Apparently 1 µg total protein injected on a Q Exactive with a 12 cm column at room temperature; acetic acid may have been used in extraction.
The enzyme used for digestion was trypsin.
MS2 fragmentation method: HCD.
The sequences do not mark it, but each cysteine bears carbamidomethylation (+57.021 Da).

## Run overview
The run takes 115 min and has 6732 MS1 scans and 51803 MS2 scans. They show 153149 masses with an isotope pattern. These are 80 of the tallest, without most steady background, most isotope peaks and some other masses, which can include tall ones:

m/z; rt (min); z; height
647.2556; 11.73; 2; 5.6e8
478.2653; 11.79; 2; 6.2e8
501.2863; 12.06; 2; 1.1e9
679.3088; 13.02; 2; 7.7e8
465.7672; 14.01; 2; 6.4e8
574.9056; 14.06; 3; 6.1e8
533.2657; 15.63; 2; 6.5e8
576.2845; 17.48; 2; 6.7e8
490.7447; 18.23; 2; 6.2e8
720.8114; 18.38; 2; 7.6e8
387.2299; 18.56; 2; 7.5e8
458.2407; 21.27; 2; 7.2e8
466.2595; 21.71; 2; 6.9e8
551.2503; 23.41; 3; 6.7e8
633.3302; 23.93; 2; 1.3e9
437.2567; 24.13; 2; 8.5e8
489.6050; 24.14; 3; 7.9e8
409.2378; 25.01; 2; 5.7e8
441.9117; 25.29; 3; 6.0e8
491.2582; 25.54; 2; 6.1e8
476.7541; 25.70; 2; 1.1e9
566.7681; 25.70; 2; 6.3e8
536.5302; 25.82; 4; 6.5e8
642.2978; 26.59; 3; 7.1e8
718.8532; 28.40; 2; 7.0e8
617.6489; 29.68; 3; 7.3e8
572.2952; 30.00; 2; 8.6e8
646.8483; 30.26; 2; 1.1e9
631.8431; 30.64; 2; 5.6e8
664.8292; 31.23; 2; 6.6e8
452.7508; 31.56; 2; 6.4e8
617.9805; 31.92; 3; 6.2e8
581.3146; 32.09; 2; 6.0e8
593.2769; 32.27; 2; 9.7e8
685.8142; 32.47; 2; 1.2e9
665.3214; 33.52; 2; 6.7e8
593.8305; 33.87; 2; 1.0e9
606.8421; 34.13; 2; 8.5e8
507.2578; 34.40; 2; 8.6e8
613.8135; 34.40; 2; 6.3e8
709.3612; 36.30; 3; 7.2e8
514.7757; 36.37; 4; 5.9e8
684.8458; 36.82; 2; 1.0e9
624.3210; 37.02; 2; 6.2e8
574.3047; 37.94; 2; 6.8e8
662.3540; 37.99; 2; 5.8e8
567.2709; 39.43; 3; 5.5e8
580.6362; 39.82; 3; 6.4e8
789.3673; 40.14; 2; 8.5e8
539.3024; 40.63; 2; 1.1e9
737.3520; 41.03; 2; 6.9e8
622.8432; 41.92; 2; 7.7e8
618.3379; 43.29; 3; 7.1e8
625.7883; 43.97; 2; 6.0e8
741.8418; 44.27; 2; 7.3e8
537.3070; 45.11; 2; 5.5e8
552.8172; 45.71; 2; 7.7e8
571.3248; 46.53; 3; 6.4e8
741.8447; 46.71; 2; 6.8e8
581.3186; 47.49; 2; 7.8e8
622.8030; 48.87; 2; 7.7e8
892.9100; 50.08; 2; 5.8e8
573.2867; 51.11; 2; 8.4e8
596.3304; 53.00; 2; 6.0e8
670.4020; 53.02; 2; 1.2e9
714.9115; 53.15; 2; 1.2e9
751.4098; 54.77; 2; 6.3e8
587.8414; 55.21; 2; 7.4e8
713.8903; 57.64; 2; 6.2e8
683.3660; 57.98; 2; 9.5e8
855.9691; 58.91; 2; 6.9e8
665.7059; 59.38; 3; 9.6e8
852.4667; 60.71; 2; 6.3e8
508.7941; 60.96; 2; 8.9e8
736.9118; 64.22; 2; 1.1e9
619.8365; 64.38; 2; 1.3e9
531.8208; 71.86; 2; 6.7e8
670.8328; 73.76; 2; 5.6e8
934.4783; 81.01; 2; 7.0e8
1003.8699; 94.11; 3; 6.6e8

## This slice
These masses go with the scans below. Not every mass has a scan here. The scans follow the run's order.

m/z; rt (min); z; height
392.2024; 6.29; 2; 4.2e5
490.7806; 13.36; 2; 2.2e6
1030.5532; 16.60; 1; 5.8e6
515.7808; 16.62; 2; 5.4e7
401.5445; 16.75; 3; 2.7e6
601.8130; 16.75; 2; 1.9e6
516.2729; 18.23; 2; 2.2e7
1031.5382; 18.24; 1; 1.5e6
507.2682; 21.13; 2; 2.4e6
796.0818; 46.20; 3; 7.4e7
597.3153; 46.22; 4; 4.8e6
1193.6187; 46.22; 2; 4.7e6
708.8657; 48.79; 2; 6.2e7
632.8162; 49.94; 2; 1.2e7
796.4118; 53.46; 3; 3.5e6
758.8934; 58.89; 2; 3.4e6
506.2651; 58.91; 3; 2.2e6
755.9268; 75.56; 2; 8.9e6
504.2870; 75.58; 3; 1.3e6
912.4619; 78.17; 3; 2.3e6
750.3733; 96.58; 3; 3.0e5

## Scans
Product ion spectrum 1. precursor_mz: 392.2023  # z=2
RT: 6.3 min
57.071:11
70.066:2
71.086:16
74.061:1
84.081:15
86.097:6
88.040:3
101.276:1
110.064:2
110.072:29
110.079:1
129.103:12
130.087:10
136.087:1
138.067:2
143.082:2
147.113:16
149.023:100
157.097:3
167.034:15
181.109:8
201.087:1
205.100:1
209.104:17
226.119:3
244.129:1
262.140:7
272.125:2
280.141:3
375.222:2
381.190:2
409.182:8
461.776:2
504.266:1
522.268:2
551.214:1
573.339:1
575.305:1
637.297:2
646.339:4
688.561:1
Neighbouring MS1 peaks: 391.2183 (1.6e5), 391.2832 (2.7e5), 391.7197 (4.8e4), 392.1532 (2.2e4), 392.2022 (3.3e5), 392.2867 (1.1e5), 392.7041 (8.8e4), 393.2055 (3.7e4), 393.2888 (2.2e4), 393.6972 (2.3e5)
Assignment: HAAEIDK
Estimated probability: 90%
Fragment assignments:
84.081	imm K-NH3
86.097	imm L/I
88.040	imm D
110.072	imm H
129.103	y1-H2O
130.087	y1-NH3
147.113	y1
181.109	a2
209.104	b2
244.129	y2-H2O
262.140	y2
272.125	internal AAE
280.141	b3
375.222	y3
381.190	a4
409.182	b4
504.266	y4
522.268	b5
575.305	y5
637.297	b6
646.339	y6

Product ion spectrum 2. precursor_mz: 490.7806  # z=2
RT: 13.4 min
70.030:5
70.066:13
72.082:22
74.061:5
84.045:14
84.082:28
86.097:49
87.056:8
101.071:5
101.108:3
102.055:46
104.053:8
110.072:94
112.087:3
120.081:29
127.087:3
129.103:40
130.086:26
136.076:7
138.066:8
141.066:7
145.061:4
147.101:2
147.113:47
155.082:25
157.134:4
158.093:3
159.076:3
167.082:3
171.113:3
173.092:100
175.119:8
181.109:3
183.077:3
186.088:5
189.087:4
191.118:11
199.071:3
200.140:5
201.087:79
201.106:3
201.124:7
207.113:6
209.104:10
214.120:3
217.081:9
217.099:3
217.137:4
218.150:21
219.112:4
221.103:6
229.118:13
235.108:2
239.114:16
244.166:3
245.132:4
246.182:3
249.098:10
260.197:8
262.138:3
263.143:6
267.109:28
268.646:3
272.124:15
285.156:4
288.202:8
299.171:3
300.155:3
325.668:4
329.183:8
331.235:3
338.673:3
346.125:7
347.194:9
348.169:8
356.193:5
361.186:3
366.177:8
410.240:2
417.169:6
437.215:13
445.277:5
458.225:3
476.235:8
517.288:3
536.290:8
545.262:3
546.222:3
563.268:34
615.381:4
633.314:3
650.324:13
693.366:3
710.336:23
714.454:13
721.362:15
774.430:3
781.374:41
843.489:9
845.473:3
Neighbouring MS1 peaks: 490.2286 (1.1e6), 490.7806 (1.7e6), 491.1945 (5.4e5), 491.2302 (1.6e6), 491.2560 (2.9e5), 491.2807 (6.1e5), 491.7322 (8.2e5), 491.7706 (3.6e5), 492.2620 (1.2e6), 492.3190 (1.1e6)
Assignment: HEVAVNALK
Estimated probability: 99%
Fragment assignments:
72.082	imm V
84.045	imm E-H2O
84.082	imm K-NH3
86.097	imm L/I
87.056	imm N
101.108	imm K
102.055	imm E
110.072	imm H
129.103	y1-H2O
130.086	y1-NH3
147.113	y1
219.112	b4++
239.114	a2
249.098	b2-H2O
260.197	y2
267.109	b2
268.646	b5++
285.156	internal AVN
299.171	internal NAL
300.155	internal EVA
325.668	b6++
331.235	y3
348.169	b3-H2O
356.193	internal AVNA
361.186	b7++
366.177	b3
437.215	b4
445.277	y4
536.290	b5
615.381	y6
650.324	b6
693.366	a7
714.454	y7
721.362	b7
843.489	y8

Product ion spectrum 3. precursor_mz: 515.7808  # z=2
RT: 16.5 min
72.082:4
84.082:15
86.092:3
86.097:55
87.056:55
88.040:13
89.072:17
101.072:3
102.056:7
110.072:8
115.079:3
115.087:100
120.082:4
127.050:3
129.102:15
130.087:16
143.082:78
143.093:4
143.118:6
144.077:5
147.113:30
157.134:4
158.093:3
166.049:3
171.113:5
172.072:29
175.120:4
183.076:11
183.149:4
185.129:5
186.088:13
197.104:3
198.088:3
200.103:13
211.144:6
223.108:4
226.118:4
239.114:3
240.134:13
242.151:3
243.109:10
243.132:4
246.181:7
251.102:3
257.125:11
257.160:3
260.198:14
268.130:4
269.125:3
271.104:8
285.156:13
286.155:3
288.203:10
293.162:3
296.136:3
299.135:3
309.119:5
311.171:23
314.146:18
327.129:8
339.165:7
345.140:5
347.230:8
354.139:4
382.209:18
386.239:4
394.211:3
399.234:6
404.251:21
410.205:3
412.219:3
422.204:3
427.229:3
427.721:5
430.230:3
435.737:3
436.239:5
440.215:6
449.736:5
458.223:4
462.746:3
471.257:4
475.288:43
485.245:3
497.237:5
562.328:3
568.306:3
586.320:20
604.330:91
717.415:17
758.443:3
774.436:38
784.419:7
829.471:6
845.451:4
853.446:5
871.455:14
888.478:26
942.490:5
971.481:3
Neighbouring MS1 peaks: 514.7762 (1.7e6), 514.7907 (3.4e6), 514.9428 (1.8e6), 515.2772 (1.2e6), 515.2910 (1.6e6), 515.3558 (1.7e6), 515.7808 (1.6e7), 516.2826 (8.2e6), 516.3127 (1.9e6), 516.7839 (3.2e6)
Assignment: AANGIEAGSIK
Estimated probability: 99%
Fragment assignments:
84.082	imm K-NH3
86.097	imm L/I
87.056	imm N
102.056	imm E
115.087	a2
129.102	y1-H2O
130.087	y1-NH3
143.082	b2
143.118	internal GI-CO
144.077	internal NG-CO
147.113	y1
158.093	internal AN-CO
171.113	internal GI
172.072	internal NG
186.088	internal AN
239.114	b3-H2O
243.109	internal ANG
243.132	internal IE
257.125	b3
260.198	y2
285.156	internal NGI
296.136	b4-H2O
314.146	b4
345.140	internal EAGS
347.230	y3
386.239	y4-H2O
399.234	a5
404.251	y4
410.205	b5-NH3
427.229	b5
435.737	y9-H2O++
471.257	y10-H2O++
475.288	y5
586.320	y6-H2O
604.330	y6
717.415	y7
774.436	y8
871.455	y9-NH3
888.478	y9
942.490	y10-NH3

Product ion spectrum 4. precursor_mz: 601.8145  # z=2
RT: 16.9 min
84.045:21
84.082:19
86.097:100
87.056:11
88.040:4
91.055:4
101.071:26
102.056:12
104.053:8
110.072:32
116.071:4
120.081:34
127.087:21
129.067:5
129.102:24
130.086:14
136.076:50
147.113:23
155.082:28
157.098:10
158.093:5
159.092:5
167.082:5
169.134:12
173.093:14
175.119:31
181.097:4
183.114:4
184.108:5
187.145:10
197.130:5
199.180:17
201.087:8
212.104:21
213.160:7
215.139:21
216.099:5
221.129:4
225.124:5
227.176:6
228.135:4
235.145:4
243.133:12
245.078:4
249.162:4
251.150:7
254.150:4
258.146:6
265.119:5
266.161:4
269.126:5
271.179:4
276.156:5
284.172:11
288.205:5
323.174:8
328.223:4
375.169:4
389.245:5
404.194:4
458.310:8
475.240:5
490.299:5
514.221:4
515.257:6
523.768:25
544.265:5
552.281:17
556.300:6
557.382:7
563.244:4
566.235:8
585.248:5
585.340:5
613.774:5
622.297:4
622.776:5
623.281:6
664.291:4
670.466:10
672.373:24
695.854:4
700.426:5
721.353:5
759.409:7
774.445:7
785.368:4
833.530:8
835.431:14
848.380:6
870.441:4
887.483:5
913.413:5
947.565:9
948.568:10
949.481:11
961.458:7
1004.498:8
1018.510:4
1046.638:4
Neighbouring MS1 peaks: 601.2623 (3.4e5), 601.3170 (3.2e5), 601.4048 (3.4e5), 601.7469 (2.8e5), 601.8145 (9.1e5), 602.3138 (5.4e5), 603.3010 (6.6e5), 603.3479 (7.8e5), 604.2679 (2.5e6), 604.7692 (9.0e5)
Assignment: VGPNYSSTLHK
Estimated probability: 99%
Fragment assignments:
84.082	imm K-NH3
86.097	imm L/I
87.056	imm N
110.072	imm H
129.102	a2
130.086	y1-NH3
136.076	imm Y
147.113	y1
157.098	b2
254.150	b3
266.161	y2-H2O
269.126	internal GPN
284.172	y2
375.169	internal PNY
475.240	y8++
515.257	y9-NH3++
523.768	y9++
552.281	y10++
585.340	y5
672.373	y6
835.431	y7
949.481	y8

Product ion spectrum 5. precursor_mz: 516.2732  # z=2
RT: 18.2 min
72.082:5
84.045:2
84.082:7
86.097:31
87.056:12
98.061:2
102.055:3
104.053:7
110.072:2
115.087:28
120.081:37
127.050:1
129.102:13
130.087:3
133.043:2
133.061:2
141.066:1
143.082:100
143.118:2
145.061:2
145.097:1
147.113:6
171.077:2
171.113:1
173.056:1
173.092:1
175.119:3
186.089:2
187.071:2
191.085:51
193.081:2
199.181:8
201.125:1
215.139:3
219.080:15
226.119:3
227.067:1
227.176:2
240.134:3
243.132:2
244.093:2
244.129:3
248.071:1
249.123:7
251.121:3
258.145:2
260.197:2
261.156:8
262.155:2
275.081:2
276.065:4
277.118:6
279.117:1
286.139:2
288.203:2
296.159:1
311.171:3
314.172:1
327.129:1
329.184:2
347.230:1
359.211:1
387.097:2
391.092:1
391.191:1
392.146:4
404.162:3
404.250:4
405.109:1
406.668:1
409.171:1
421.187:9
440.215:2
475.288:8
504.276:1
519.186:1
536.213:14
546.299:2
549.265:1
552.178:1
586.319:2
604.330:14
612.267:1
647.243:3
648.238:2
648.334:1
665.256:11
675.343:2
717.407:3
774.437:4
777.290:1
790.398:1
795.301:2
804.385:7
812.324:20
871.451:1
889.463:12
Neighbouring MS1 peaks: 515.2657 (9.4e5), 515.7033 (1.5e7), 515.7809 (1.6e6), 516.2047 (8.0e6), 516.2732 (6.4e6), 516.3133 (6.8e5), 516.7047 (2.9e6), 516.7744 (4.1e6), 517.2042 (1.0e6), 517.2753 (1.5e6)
Against scan 3, the neutral mass is about 0.98 Da heavier. Recurring here: scan 3's b2, y1, y2, y3, y4, y5, y6 and y8. Moved by the same mass: scan 3's y9 to 889.463.
Assignment: AAN(deam)GIEAGSIK
Estimated probability: 99%
Fragment assignments:
84.045	imm E-H2O
84.082	imm K-NH3
86.097	imm L/I
102.055	imm E
115.087	a2
129.102	y1-H2O
130.087	y1-NH3
143.082	b2
147.113	y1
240.134	internal GSI-H2O
244.093	internal AN(deam)G
258.145	internal GSI
260.197	y2
286.139	internal N(deam)GI
296.159	internal IEA-H2O
314.172	internal IEA
329.184	internal AGSI
347.230	y3
359.211	y7++
404.250	y4
475.288	y5
586.319	y6-H2O
604.330	y6
774.437	y8
871.451	y9-H2O
889.463	y9

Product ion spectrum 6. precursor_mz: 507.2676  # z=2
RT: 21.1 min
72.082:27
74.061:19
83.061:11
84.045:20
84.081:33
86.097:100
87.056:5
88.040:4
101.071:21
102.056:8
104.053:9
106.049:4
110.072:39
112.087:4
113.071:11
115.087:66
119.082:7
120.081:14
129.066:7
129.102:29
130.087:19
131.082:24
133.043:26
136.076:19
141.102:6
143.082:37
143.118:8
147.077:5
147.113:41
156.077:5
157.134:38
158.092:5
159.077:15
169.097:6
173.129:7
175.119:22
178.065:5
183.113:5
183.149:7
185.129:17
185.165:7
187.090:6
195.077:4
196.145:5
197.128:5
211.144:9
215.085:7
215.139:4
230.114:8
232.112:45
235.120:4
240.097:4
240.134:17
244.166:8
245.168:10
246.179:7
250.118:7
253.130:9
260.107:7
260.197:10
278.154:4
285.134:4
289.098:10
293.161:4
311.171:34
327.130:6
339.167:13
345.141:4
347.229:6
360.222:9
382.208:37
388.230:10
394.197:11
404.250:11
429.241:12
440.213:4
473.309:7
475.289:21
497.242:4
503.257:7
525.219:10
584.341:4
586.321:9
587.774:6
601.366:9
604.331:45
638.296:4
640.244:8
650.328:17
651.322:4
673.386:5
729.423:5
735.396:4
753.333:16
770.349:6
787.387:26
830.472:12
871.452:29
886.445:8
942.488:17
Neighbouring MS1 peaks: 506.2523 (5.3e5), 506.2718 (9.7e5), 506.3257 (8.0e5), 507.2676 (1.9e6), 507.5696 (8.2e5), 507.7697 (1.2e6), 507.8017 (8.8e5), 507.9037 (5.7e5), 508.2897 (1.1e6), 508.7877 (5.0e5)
Against scan 3, this peptide measures about 17.03 Da lighter. Shared peaks include scan 3's b2, y1, y2, y3, y4, y5 and y6. Moved by the same mass: scan 3's b3 to 240.097, y9 to 871.452.
Assignment: AAN(-nh3)GIEAGSIK
Estimated probability: 75%
Fragment assignments:
84.045	imm E-H2O
84.081	imm K-NH3
86.097	imm L/I
102.056	imm E
115.087	a2
129.102	y1-H2O
130.087	y1-NH3
143.082	b2
147.113	y1
240.097	b3
260.197	y2
339.167	internal AN(-nh3)GI
345.141	internal EAGS
347.229	y3
404.250	y4
475.289	y5
586.321	y6-H2O
604.331	y6
871.452	y9
942.488	y10

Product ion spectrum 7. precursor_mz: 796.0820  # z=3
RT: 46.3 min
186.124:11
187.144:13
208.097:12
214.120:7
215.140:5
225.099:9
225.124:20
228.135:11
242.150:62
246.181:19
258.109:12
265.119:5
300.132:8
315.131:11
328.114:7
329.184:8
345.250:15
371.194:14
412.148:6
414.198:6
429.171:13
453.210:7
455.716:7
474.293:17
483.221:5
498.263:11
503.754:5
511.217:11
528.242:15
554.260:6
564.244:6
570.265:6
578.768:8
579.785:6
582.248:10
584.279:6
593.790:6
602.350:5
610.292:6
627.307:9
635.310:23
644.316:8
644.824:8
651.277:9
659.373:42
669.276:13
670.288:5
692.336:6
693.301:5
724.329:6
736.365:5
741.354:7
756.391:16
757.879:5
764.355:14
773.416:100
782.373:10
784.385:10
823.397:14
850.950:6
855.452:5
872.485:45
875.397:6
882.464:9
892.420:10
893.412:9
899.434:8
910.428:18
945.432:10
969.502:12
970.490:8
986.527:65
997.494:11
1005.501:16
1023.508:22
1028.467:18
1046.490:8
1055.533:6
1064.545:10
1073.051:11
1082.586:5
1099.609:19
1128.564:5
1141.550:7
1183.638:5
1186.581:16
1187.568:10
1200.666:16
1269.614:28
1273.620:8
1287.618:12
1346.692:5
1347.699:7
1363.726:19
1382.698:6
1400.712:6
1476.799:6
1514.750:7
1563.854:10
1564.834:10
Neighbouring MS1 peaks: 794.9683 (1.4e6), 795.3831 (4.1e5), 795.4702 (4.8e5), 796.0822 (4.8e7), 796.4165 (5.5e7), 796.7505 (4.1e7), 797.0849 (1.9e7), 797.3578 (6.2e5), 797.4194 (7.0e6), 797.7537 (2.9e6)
Assignment: LQESEVHSIYTLNVNGQEVVK
Estimated probability: 99%
Fragment assignments:
186.124	internal NV-CO
187.144	internal TL-CO
214.120	internal NV
215.140	internal TL
225.099	internal HS
225.124	b2-NH3
228.135	internal LN
242.150	b2
246.181	y2
258.109	internal QE
265.119	internal YT
300.132	internal NGQ
315.131	internal GQE
329.184	internal TLN
345.250	y3
371.194	b3
414.198	internal GQEV
429.171	internal NGQE
453.210	internal SEVH
455.716	b8++
474.293	y4
593.790	b10++
602.350	y5
635.310	b11-H2O++
644.316	b11++
659.373	y6
692.336	b12-NH3++
756.391	y7-NH3
757.879	b13++
773.416	y7
823.397	b7
850.950	y15++
855.452	y8-NH3
872.485	y8
892.420	b8-H2O
893.412	b8-NH3
910.428	b8
969.502	y9-NH3
986.527	y9
1005.501	b9-H2O
1023.508	b9
1064.545	y19-NH3++
1073.051	y19++
1082.586	y10-NH3
1099.609	y10
1128.564	y20-NH3++
1183.638	y11-NH3
1186.581	b10
1200.666	y11
1269.614	b11-H2O
1287.618	b11
1346.692	y12-NH3
1347.699	y12-NH3 13C
1363.726	y12
1382.698	b12-H2O
1400.712	b12
1476.799	y13
1514.750	b13
1563.854	y14

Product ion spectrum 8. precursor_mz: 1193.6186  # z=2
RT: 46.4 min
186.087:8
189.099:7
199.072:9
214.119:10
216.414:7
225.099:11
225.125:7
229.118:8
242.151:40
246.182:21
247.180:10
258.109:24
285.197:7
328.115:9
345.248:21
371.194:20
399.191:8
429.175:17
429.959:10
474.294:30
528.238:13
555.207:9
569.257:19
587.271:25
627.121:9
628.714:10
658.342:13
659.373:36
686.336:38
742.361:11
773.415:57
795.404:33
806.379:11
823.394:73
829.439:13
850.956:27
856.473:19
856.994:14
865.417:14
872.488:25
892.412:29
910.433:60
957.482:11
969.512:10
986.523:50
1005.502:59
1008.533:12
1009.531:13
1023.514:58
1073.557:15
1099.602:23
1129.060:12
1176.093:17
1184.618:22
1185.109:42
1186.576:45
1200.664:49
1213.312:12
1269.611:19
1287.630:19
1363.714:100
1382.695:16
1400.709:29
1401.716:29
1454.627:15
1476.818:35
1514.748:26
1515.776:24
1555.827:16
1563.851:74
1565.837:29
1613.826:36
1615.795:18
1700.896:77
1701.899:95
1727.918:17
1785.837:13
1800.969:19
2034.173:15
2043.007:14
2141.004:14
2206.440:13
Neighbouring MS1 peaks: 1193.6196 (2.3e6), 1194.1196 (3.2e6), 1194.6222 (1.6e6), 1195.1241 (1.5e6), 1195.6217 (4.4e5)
Same neutral mass as scan 7, at another charge and at about the same time. The peaks in common include that scan's y8, y9, y10, y11, y12, y13, y14 and y15++.
Assignment: LQESEVHSIYTLNVNGQEVVK
Estimated probability: 99%
Fragment assignments:
186.087	internal GQ
214.119	internal NV
225.099	internal HS
225.125	b2-NH3
229.118	internal EV
242.151	b2
246.182	y2
258.109	internal QE
345.248	y3
371.194	b3
429.175	internal NGQE
474.294	y4
569.257	b5-H2O
587.271	b5
658.342	a6
659.373	y6
686.336	b6
773.415	y7
795.404	a7
806.379	b7-NH3
823.394	b7
850.956	y15++
872.488	y8
892.412	b8-H2O
910.433	b8
969.512	y9-NH3
986.523	y9
1005.502	b9-H2O
1008.533	y18++
1023.514	b9
1099.602	y10
1184.618	prec-H2O++
1185.109	prec-NH3++
1186.576	b10
1200.664	y11
1269.611	b11-H2O
1287.630	b11
1363.714	y12
1382.695	b12-H2O
1400.709	b12
1401.716	b12 13C
1476.818	y13
1514.748	b13
1563.851	y14
1613.826	b14
1700.896	y15
1701.899	y15 13C

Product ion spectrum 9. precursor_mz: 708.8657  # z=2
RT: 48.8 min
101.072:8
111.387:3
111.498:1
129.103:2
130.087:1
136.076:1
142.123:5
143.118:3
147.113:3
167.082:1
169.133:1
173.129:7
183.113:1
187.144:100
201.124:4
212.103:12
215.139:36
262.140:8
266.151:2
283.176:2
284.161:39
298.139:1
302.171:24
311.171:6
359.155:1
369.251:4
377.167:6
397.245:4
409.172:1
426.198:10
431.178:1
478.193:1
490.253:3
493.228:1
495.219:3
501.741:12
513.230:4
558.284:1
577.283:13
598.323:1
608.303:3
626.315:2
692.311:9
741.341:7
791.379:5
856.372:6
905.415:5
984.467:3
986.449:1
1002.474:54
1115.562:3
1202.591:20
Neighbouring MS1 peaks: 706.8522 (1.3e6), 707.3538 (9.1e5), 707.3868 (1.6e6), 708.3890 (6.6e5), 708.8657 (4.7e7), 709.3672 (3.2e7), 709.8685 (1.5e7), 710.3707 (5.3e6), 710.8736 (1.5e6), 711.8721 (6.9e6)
Assignment: TISLPNVDSIDDK
Estimated probability: 99%
Fragment assignments:
129.103	y1-H2O
130.087	y1-NH3
147.113	y1
173.129	internal IS-CO
183.113	internal IS-H2O
187.144	a2
201.124	internal IS
212.103	internal PN
215.139	b2
262.140	y2
284.161	b3-H2O
302.171	b3
311.171	internal PNV
359.155	y3-H2O
377.167	y3
397.245	b4-H2O
426.198	internal PNVD
431.178	internal DSID
490.253	y4
493.228	y9-NH3++
501.741	y9++
513.230	internal PNVDS
558.284	y10++
577.283	y5
626.315	internal PNVDSI
692.311	y6
791.379	y7
905.415	y8
984.467	y9-H2O
1002.474	y9
1115.562	y10
1202.591	y11

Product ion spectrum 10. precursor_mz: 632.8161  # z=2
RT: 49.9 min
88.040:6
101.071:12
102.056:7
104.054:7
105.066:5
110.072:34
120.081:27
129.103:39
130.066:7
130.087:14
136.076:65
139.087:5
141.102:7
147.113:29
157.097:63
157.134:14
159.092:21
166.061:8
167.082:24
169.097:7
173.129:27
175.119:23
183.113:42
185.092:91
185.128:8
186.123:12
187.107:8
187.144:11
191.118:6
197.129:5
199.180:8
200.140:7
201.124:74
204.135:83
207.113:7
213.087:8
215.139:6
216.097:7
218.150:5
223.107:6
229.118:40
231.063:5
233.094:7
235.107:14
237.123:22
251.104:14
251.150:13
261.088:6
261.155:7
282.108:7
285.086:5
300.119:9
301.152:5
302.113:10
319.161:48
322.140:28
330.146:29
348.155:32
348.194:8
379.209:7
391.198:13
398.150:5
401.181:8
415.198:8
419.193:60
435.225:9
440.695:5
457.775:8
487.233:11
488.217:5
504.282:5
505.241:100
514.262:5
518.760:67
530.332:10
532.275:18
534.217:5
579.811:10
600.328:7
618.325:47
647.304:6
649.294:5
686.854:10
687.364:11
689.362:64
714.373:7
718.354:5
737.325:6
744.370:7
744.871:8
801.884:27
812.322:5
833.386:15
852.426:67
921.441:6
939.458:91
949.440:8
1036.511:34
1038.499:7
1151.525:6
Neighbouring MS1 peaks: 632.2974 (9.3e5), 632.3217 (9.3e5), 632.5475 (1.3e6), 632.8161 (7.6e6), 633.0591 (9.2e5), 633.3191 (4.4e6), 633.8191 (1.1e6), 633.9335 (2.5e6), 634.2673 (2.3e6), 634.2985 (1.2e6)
Assignment: LDPSYAIWDGK
Estimated probability: 99%
Fragment assignments:
88.040	imm D
129.103	y1-H2O
130.087	y1-NH3
136.076	imm Y
147.113	y1
157.097	internal PS-CO
157.134	internal AI-CO
159.092	imm W
167.082	internal PS-H2O
185.092	internal PS
185.128	internal AI
186.123	y2-H2O
187.107	y2-NH3
201.124	a2
204.135	y2
207.113	internal YA-CO
213.087	internal DP
223.107	internal SY-CO
229.118	b2
233.094	internal SY-H2O
235.107	internal YA
251.104	internal SY
282.108	internal DPS-H2O
300.119	internal DPS
301.152	y3-H2O
302.113	internal WD
319.161	y3
322.140	internal SYA
330.146	internal PSY-H2O
348.155	internal PSY
348.194	internal YAI
415.198	internal IWD
419.193	internal PSYA
435.225	internal SYAI
487.233	y4-H2O
488.217	y4-NH3
505.241	y4
518.760	y9++
532.275	internal PSYAI
618.325	y5
647.304	b6
689.362	y6
718.354	internal PSYAIW
852.426	y7
921.441	y8-H2O
939.458	y8
1036.511	y9

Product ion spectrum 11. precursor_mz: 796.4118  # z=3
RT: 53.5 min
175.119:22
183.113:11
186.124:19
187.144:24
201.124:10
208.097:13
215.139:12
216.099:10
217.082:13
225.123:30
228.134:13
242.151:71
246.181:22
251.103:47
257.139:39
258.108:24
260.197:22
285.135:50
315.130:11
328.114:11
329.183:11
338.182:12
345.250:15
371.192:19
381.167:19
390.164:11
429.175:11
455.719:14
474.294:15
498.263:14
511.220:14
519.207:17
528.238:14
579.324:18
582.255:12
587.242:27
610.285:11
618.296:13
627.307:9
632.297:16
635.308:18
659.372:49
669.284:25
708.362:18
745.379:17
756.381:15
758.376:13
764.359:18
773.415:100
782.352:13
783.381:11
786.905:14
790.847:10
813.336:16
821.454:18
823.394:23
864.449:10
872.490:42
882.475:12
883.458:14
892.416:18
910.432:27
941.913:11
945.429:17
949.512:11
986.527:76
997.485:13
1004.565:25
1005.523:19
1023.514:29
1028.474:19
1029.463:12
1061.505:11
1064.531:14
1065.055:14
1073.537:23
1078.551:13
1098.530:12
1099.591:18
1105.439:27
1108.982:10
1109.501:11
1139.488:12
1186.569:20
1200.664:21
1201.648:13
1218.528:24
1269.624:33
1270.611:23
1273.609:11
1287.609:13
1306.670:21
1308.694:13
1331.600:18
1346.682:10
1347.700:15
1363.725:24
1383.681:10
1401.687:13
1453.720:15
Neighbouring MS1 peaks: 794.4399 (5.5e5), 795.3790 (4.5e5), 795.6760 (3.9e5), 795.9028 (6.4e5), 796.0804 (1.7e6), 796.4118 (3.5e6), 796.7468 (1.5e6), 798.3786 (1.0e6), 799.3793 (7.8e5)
Assignment: LQESEVHSIYTLNVNGQEVVK picked at isotope +1
Estimated probability: 50%
Fragment assignments:
225.123	b2-NH3
242.151	b2
246.181	y2
315.130	internal GQE
329.183	internal TLN
338.182	internal HSI
345.250	y3
371.192	b3
429.175	internal NGQE
455.719	b8++
474.294	y4
635.308	b11-H2O++
659.372	y6
756.381	y7-NH3
773.415	y7
823.394	b7
864.449	b15++
872.490	y8
892.416	b8-H2O
910.432	b8
986.527	y9
1023.514	b9
1064.531	y19-NH3++
1186.569	b10
1200.664	y11
1269.624	b11-H2O
1270.611	b11-NH3
1287.609	b11
1346.682	y12-NH3
1363.725	y12
1383.681	b12-NH3

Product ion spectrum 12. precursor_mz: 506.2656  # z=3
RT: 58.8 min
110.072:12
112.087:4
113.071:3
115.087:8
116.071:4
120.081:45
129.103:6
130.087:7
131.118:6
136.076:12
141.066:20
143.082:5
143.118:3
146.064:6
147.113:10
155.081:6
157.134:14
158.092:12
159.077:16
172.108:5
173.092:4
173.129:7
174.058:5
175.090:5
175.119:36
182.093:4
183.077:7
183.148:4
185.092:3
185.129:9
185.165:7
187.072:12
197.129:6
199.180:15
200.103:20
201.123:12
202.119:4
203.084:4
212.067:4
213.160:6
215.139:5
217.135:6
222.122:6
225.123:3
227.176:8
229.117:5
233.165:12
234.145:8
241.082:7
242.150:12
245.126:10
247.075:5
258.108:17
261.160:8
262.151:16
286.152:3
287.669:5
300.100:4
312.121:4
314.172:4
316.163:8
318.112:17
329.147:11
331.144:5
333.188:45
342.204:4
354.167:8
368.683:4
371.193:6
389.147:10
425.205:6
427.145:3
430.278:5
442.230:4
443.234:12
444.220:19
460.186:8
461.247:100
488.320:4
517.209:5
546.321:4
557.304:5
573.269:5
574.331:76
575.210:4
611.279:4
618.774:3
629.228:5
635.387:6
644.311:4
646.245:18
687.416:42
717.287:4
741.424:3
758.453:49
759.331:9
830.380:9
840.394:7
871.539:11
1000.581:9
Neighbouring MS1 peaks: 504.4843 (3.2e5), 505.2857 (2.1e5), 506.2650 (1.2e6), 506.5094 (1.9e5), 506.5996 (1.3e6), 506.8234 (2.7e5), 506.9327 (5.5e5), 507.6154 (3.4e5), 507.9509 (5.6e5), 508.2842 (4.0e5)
Assignment: ADMAQEIALLQASR
Estimated probability: 99%
Fragment assignments:
112.087	imm R-NH3
157.134	internal IA-CO
158.092	y1-NH3
159.077	a2
172.108	internal AQ-CO
175.090	internal MA-CO
175.119	y1
185.129	internal IA
187.072	b2
199.180	internal LL-CO
200.103	internal AQ
203.084	internal MA
222.122	y4-H2O++
227.176	internal LL
242.150	internal LQ
245.126	y2-NH3
247.075	internal DM
258.108	internal QE
262.151	y2
287.669	y5++
300.100	b3-H2O
314.172	internal EIA
316.163	y3-NH3
318.112	b3
329.147	internal AQE
331.144	internal MAQ
333.188	y3
371.193	internal QEI
389.147	b4
442.230	internal AQEI
443.234	y4-H2O
444.220	y4-NH3
460.186	internal MAQE
461.247	y4
517.209	b5
557.304	y5-NH3
574.331	y5
629.228	b6-NH3
646.245	b6
687.416	y6
741.424	y7-NH3
758.453	y7
759.331	b7
830.380	b8
871.539	y8
1000.581	y9

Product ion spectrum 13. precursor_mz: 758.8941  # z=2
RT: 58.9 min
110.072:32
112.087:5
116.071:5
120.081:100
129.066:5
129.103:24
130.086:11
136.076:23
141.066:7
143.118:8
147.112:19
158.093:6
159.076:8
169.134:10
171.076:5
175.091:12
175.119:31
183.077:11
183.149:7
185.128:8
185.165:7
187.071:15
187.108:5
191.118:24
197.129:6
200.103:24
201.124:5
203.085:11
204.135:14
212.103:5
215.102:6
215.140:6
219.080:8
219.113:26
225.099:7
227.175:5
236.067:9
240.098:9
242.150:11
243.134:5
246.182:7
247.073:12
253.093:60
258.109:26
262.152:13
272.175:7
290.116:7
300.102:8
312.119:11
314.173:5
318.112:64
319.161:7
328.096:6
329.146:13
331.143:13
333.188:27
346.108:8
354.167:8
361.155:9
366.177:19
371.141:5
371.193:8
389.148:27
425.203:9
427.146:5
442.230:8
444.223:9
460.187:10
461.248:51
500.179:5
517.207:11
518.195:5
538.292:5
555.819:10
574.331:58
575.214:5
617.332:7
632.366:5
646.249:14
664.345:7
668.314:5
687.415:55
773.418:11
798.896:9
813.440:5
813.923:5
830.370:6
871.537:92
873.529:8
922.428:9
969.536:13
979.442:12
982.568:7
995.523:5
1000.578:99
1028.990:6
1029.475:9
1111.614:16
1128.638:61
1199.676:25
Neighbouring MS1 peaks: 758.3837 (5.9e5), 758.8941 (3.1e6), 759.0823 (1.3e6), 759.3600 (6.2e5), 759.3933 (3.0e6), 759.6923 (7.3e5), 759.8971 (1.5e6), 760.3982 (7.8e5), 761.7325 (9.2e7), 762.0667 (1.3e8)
Same neutral mass as scan 12, at another charge and at about the same time. Shared peaks include that scan's y1, y2, y3, y4, y5, y6, y8 and y9.
Assignment: ADMAQEIALLQASR
Estimated probability: 99%
Fragment assignments:
112.087	imm R-NH3
158.093	y1-NH3
159.076	a2
175.091	internal MA-CO
175.119	y1
185.128	internal IA
187.071	b2
200.103	internal AQ
203.085	internal MA
215.140	internal EI-CO
219.080	internal DM-CO
227.175	internal LL
240.098	internal QE-H2O
242.150	internal LQ
243.134	internal EI
247.073	internal DM
258.109	internal QE
262.152	y2
290.116	a3
300.102	b3-H2O
314.173	internal EIA
318.112	b3
329.146	internal AQE
331.143	internal MAQ
333.188	y3
361.155	a4
371.141	b4-H2O
371.193	internal QEI
389.148	b4
442.230	internal AQEI
444.223	y4-NH3
460.187	internal MAQE
461.248	y4
500.179	b5-NH3
517.207	b5
555.819	y10-H2O++
574.331	y5
646.249	b6
687.415	y6
830.370	b8
871.537	y8
982.568	y9-H2O
1000.578	y9
1111.614	y10-NH3
1128.638	y10
1199.676	y11

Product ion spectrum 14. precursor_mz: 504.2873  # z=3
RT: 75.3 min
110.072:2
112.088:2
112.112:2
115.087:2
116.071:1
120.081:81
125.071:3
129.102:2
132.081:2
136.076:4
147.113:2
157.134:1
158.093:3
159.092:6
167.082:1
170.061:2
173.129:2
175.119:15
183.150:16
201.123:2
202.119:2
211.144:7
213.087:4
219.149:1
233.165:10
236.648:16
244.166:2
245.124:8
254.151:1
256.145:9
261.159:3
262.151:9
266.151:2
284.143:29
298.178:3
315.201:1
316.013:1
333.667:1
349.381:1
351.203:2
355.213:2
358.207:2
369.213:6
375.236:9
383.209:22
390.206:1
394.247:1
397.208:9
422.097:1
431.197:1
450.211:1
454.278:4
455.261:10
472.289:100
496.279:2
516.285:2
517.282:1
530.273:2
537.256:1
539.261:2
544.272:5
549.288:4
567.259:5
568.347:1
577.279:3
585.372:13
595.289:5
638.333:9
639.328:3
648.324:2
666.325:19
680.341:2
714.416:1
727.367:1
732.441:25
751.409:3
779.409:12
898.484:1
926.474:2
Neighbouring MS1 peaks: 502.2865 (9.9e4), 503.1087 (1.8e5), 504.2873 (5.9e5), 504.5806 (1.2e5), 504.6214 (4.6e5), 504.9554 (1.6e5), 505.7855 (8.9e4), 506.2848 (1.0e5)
Assignment: PWVPDAIFIPISR
Estimated probability: 99%
Fragment assignments:
112.088	imm R-NH3
120.081	imm F
158.093	y1-NH3
159.092	imm W
173.129	internal IS-CO
175.119	y1
183.150	internal IP-CO
201.123	internal IS
211.144	internal IP
213.087	internal PD
233.165	internal IF-CO
236.648	y4++
245.124	y2-NH3
256.145	a2
261.159	internal IF
262.151	y2
284.143	b2
298.178	internal PIS
355.213	a3
358.207	y3-NH3
375.236	y3
383.209	b3
397.208	internal PDAI
454.278	y4-H2O
455.261	y4-NH3
472.289	y4
568.347	y5-NH3
577.279	b5-H2O
585.372	y5
595.289	b5
638.333	a6
666.325	b6
732.441	y6
751.409	a7
779.409	b7
898.484	a8
926.474	b8

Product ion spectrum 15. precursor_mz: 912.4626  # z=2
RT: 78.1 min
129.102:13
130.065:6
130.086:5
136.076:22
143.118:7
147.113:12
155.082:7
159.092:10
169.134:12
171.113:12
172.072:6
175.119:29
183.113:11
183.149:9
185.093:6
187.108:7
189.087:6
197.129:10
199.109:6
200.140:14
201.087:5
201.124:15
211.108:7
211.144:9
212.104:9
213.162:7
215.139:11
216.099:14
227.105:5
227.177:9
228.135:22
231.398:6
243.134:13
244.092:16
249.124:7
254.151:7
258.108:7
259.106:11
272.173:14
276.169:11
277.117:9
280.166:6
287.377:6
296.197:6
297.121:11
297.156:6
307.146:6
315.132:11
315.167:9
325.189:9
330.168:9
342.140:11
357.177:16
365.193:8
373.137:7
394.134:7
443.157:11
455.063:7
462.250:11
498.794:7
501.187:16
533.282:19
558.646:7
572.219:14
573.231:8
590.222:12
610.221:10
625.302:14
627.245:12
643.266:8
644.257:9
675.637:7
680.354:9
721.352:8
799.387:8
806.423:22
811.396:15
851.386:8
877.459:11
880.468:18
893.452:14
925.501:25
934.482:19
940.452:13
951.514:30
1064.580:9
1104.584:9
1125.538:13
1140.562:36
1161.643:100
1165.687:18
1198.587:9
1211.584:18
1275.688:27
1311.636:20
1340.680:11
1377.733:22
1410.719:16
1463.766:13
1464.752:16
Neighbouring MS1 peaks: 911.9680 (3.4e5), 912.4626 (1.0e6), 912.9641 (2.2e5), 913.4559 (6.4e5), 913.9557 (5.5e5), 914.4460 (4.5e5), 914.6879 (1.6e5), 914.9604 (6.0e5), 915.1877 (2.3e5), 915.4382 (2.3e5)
Assignment: unassigned
Several fragments fit a peptide of similar m/z: GNSTSTNPIASIFAWTR, charge 2, m/z 911.96; its peaks: b2 172.072, y1 175.119, b3 259.106, y2 276.169, y4 533.282, y5 680.354, y7 880.468, y10 1161.643, y11 1275.688, y13 1463.766

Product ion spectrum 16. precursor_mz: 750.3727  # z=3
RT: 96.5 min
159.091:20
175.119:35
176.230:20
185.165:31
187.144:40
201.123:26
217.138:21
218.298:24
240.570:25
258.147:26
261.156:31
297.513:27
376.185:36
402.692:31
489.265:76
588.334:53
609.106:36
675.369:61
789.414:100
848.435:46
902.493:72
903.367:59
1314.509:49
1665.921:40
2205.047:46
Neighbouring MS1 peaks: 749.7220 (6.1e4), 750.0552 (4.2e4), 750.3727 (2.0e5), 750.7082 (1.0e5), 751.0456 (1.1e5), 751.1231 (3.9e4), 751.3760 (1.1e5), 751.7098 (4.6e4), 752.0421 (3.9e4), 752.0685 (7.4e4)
Assignment: DGLNETDSALVTMINSVIDNK
Estimated probability: 90%
Fragment assignments:
201.123	internal VT
258.147	a3
261.156	y2
376.185	y3
489.265	y4
588.334	y5
675.369	y6
789.414	y7
902.493	y8
903.367	b9

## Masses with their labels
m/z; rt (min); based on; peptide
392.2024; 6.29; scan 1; HAAEIDK
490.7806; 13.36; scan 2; HEVAVNALK
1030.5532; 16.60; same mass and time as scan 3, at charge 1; AANGIEAGSIK
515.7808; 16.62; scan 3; AANGIEAGSIK
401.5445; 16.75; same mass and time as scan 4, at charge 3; VGPNYSSTLHK
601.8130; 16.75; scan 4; VGPNYSSTLHK
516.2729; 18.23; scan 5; AAN(deam)GIEAGSIK
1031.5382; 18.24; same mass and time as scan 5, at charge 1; AAN(deam)GIEAGSIK
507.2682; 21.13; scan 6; AAN(-nh3)GIEAGSIK (uncertain)
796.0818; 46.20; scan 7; LQESEVHSIYTLNVNGQEVVK
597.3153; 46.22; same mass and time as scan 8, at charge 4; LQESEVHSIYTLNVNGQEVVK
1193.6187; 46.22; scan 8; LQESEVHSIYTLNVNGQEVVK
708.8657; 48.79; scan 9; TISLPNVDSIDDK
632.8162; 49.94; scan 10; LDPSYAIWDGK
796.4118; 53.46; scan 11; LQESEVHSIYTLNVNGQEVVK picked at isotope +1 (only a guess)
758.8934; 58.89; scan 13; ADMAQEIALLQASR
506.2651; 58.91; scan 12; ADMAQEIALLQASR
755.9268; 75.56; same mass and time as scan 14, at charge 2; PWVPDAIFIPISR
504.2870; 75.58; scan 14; PWVPDAIFIPISR
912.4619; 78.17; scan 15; unlabelled
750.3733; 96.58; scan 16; DGLNETDSALVTMINSVIDNK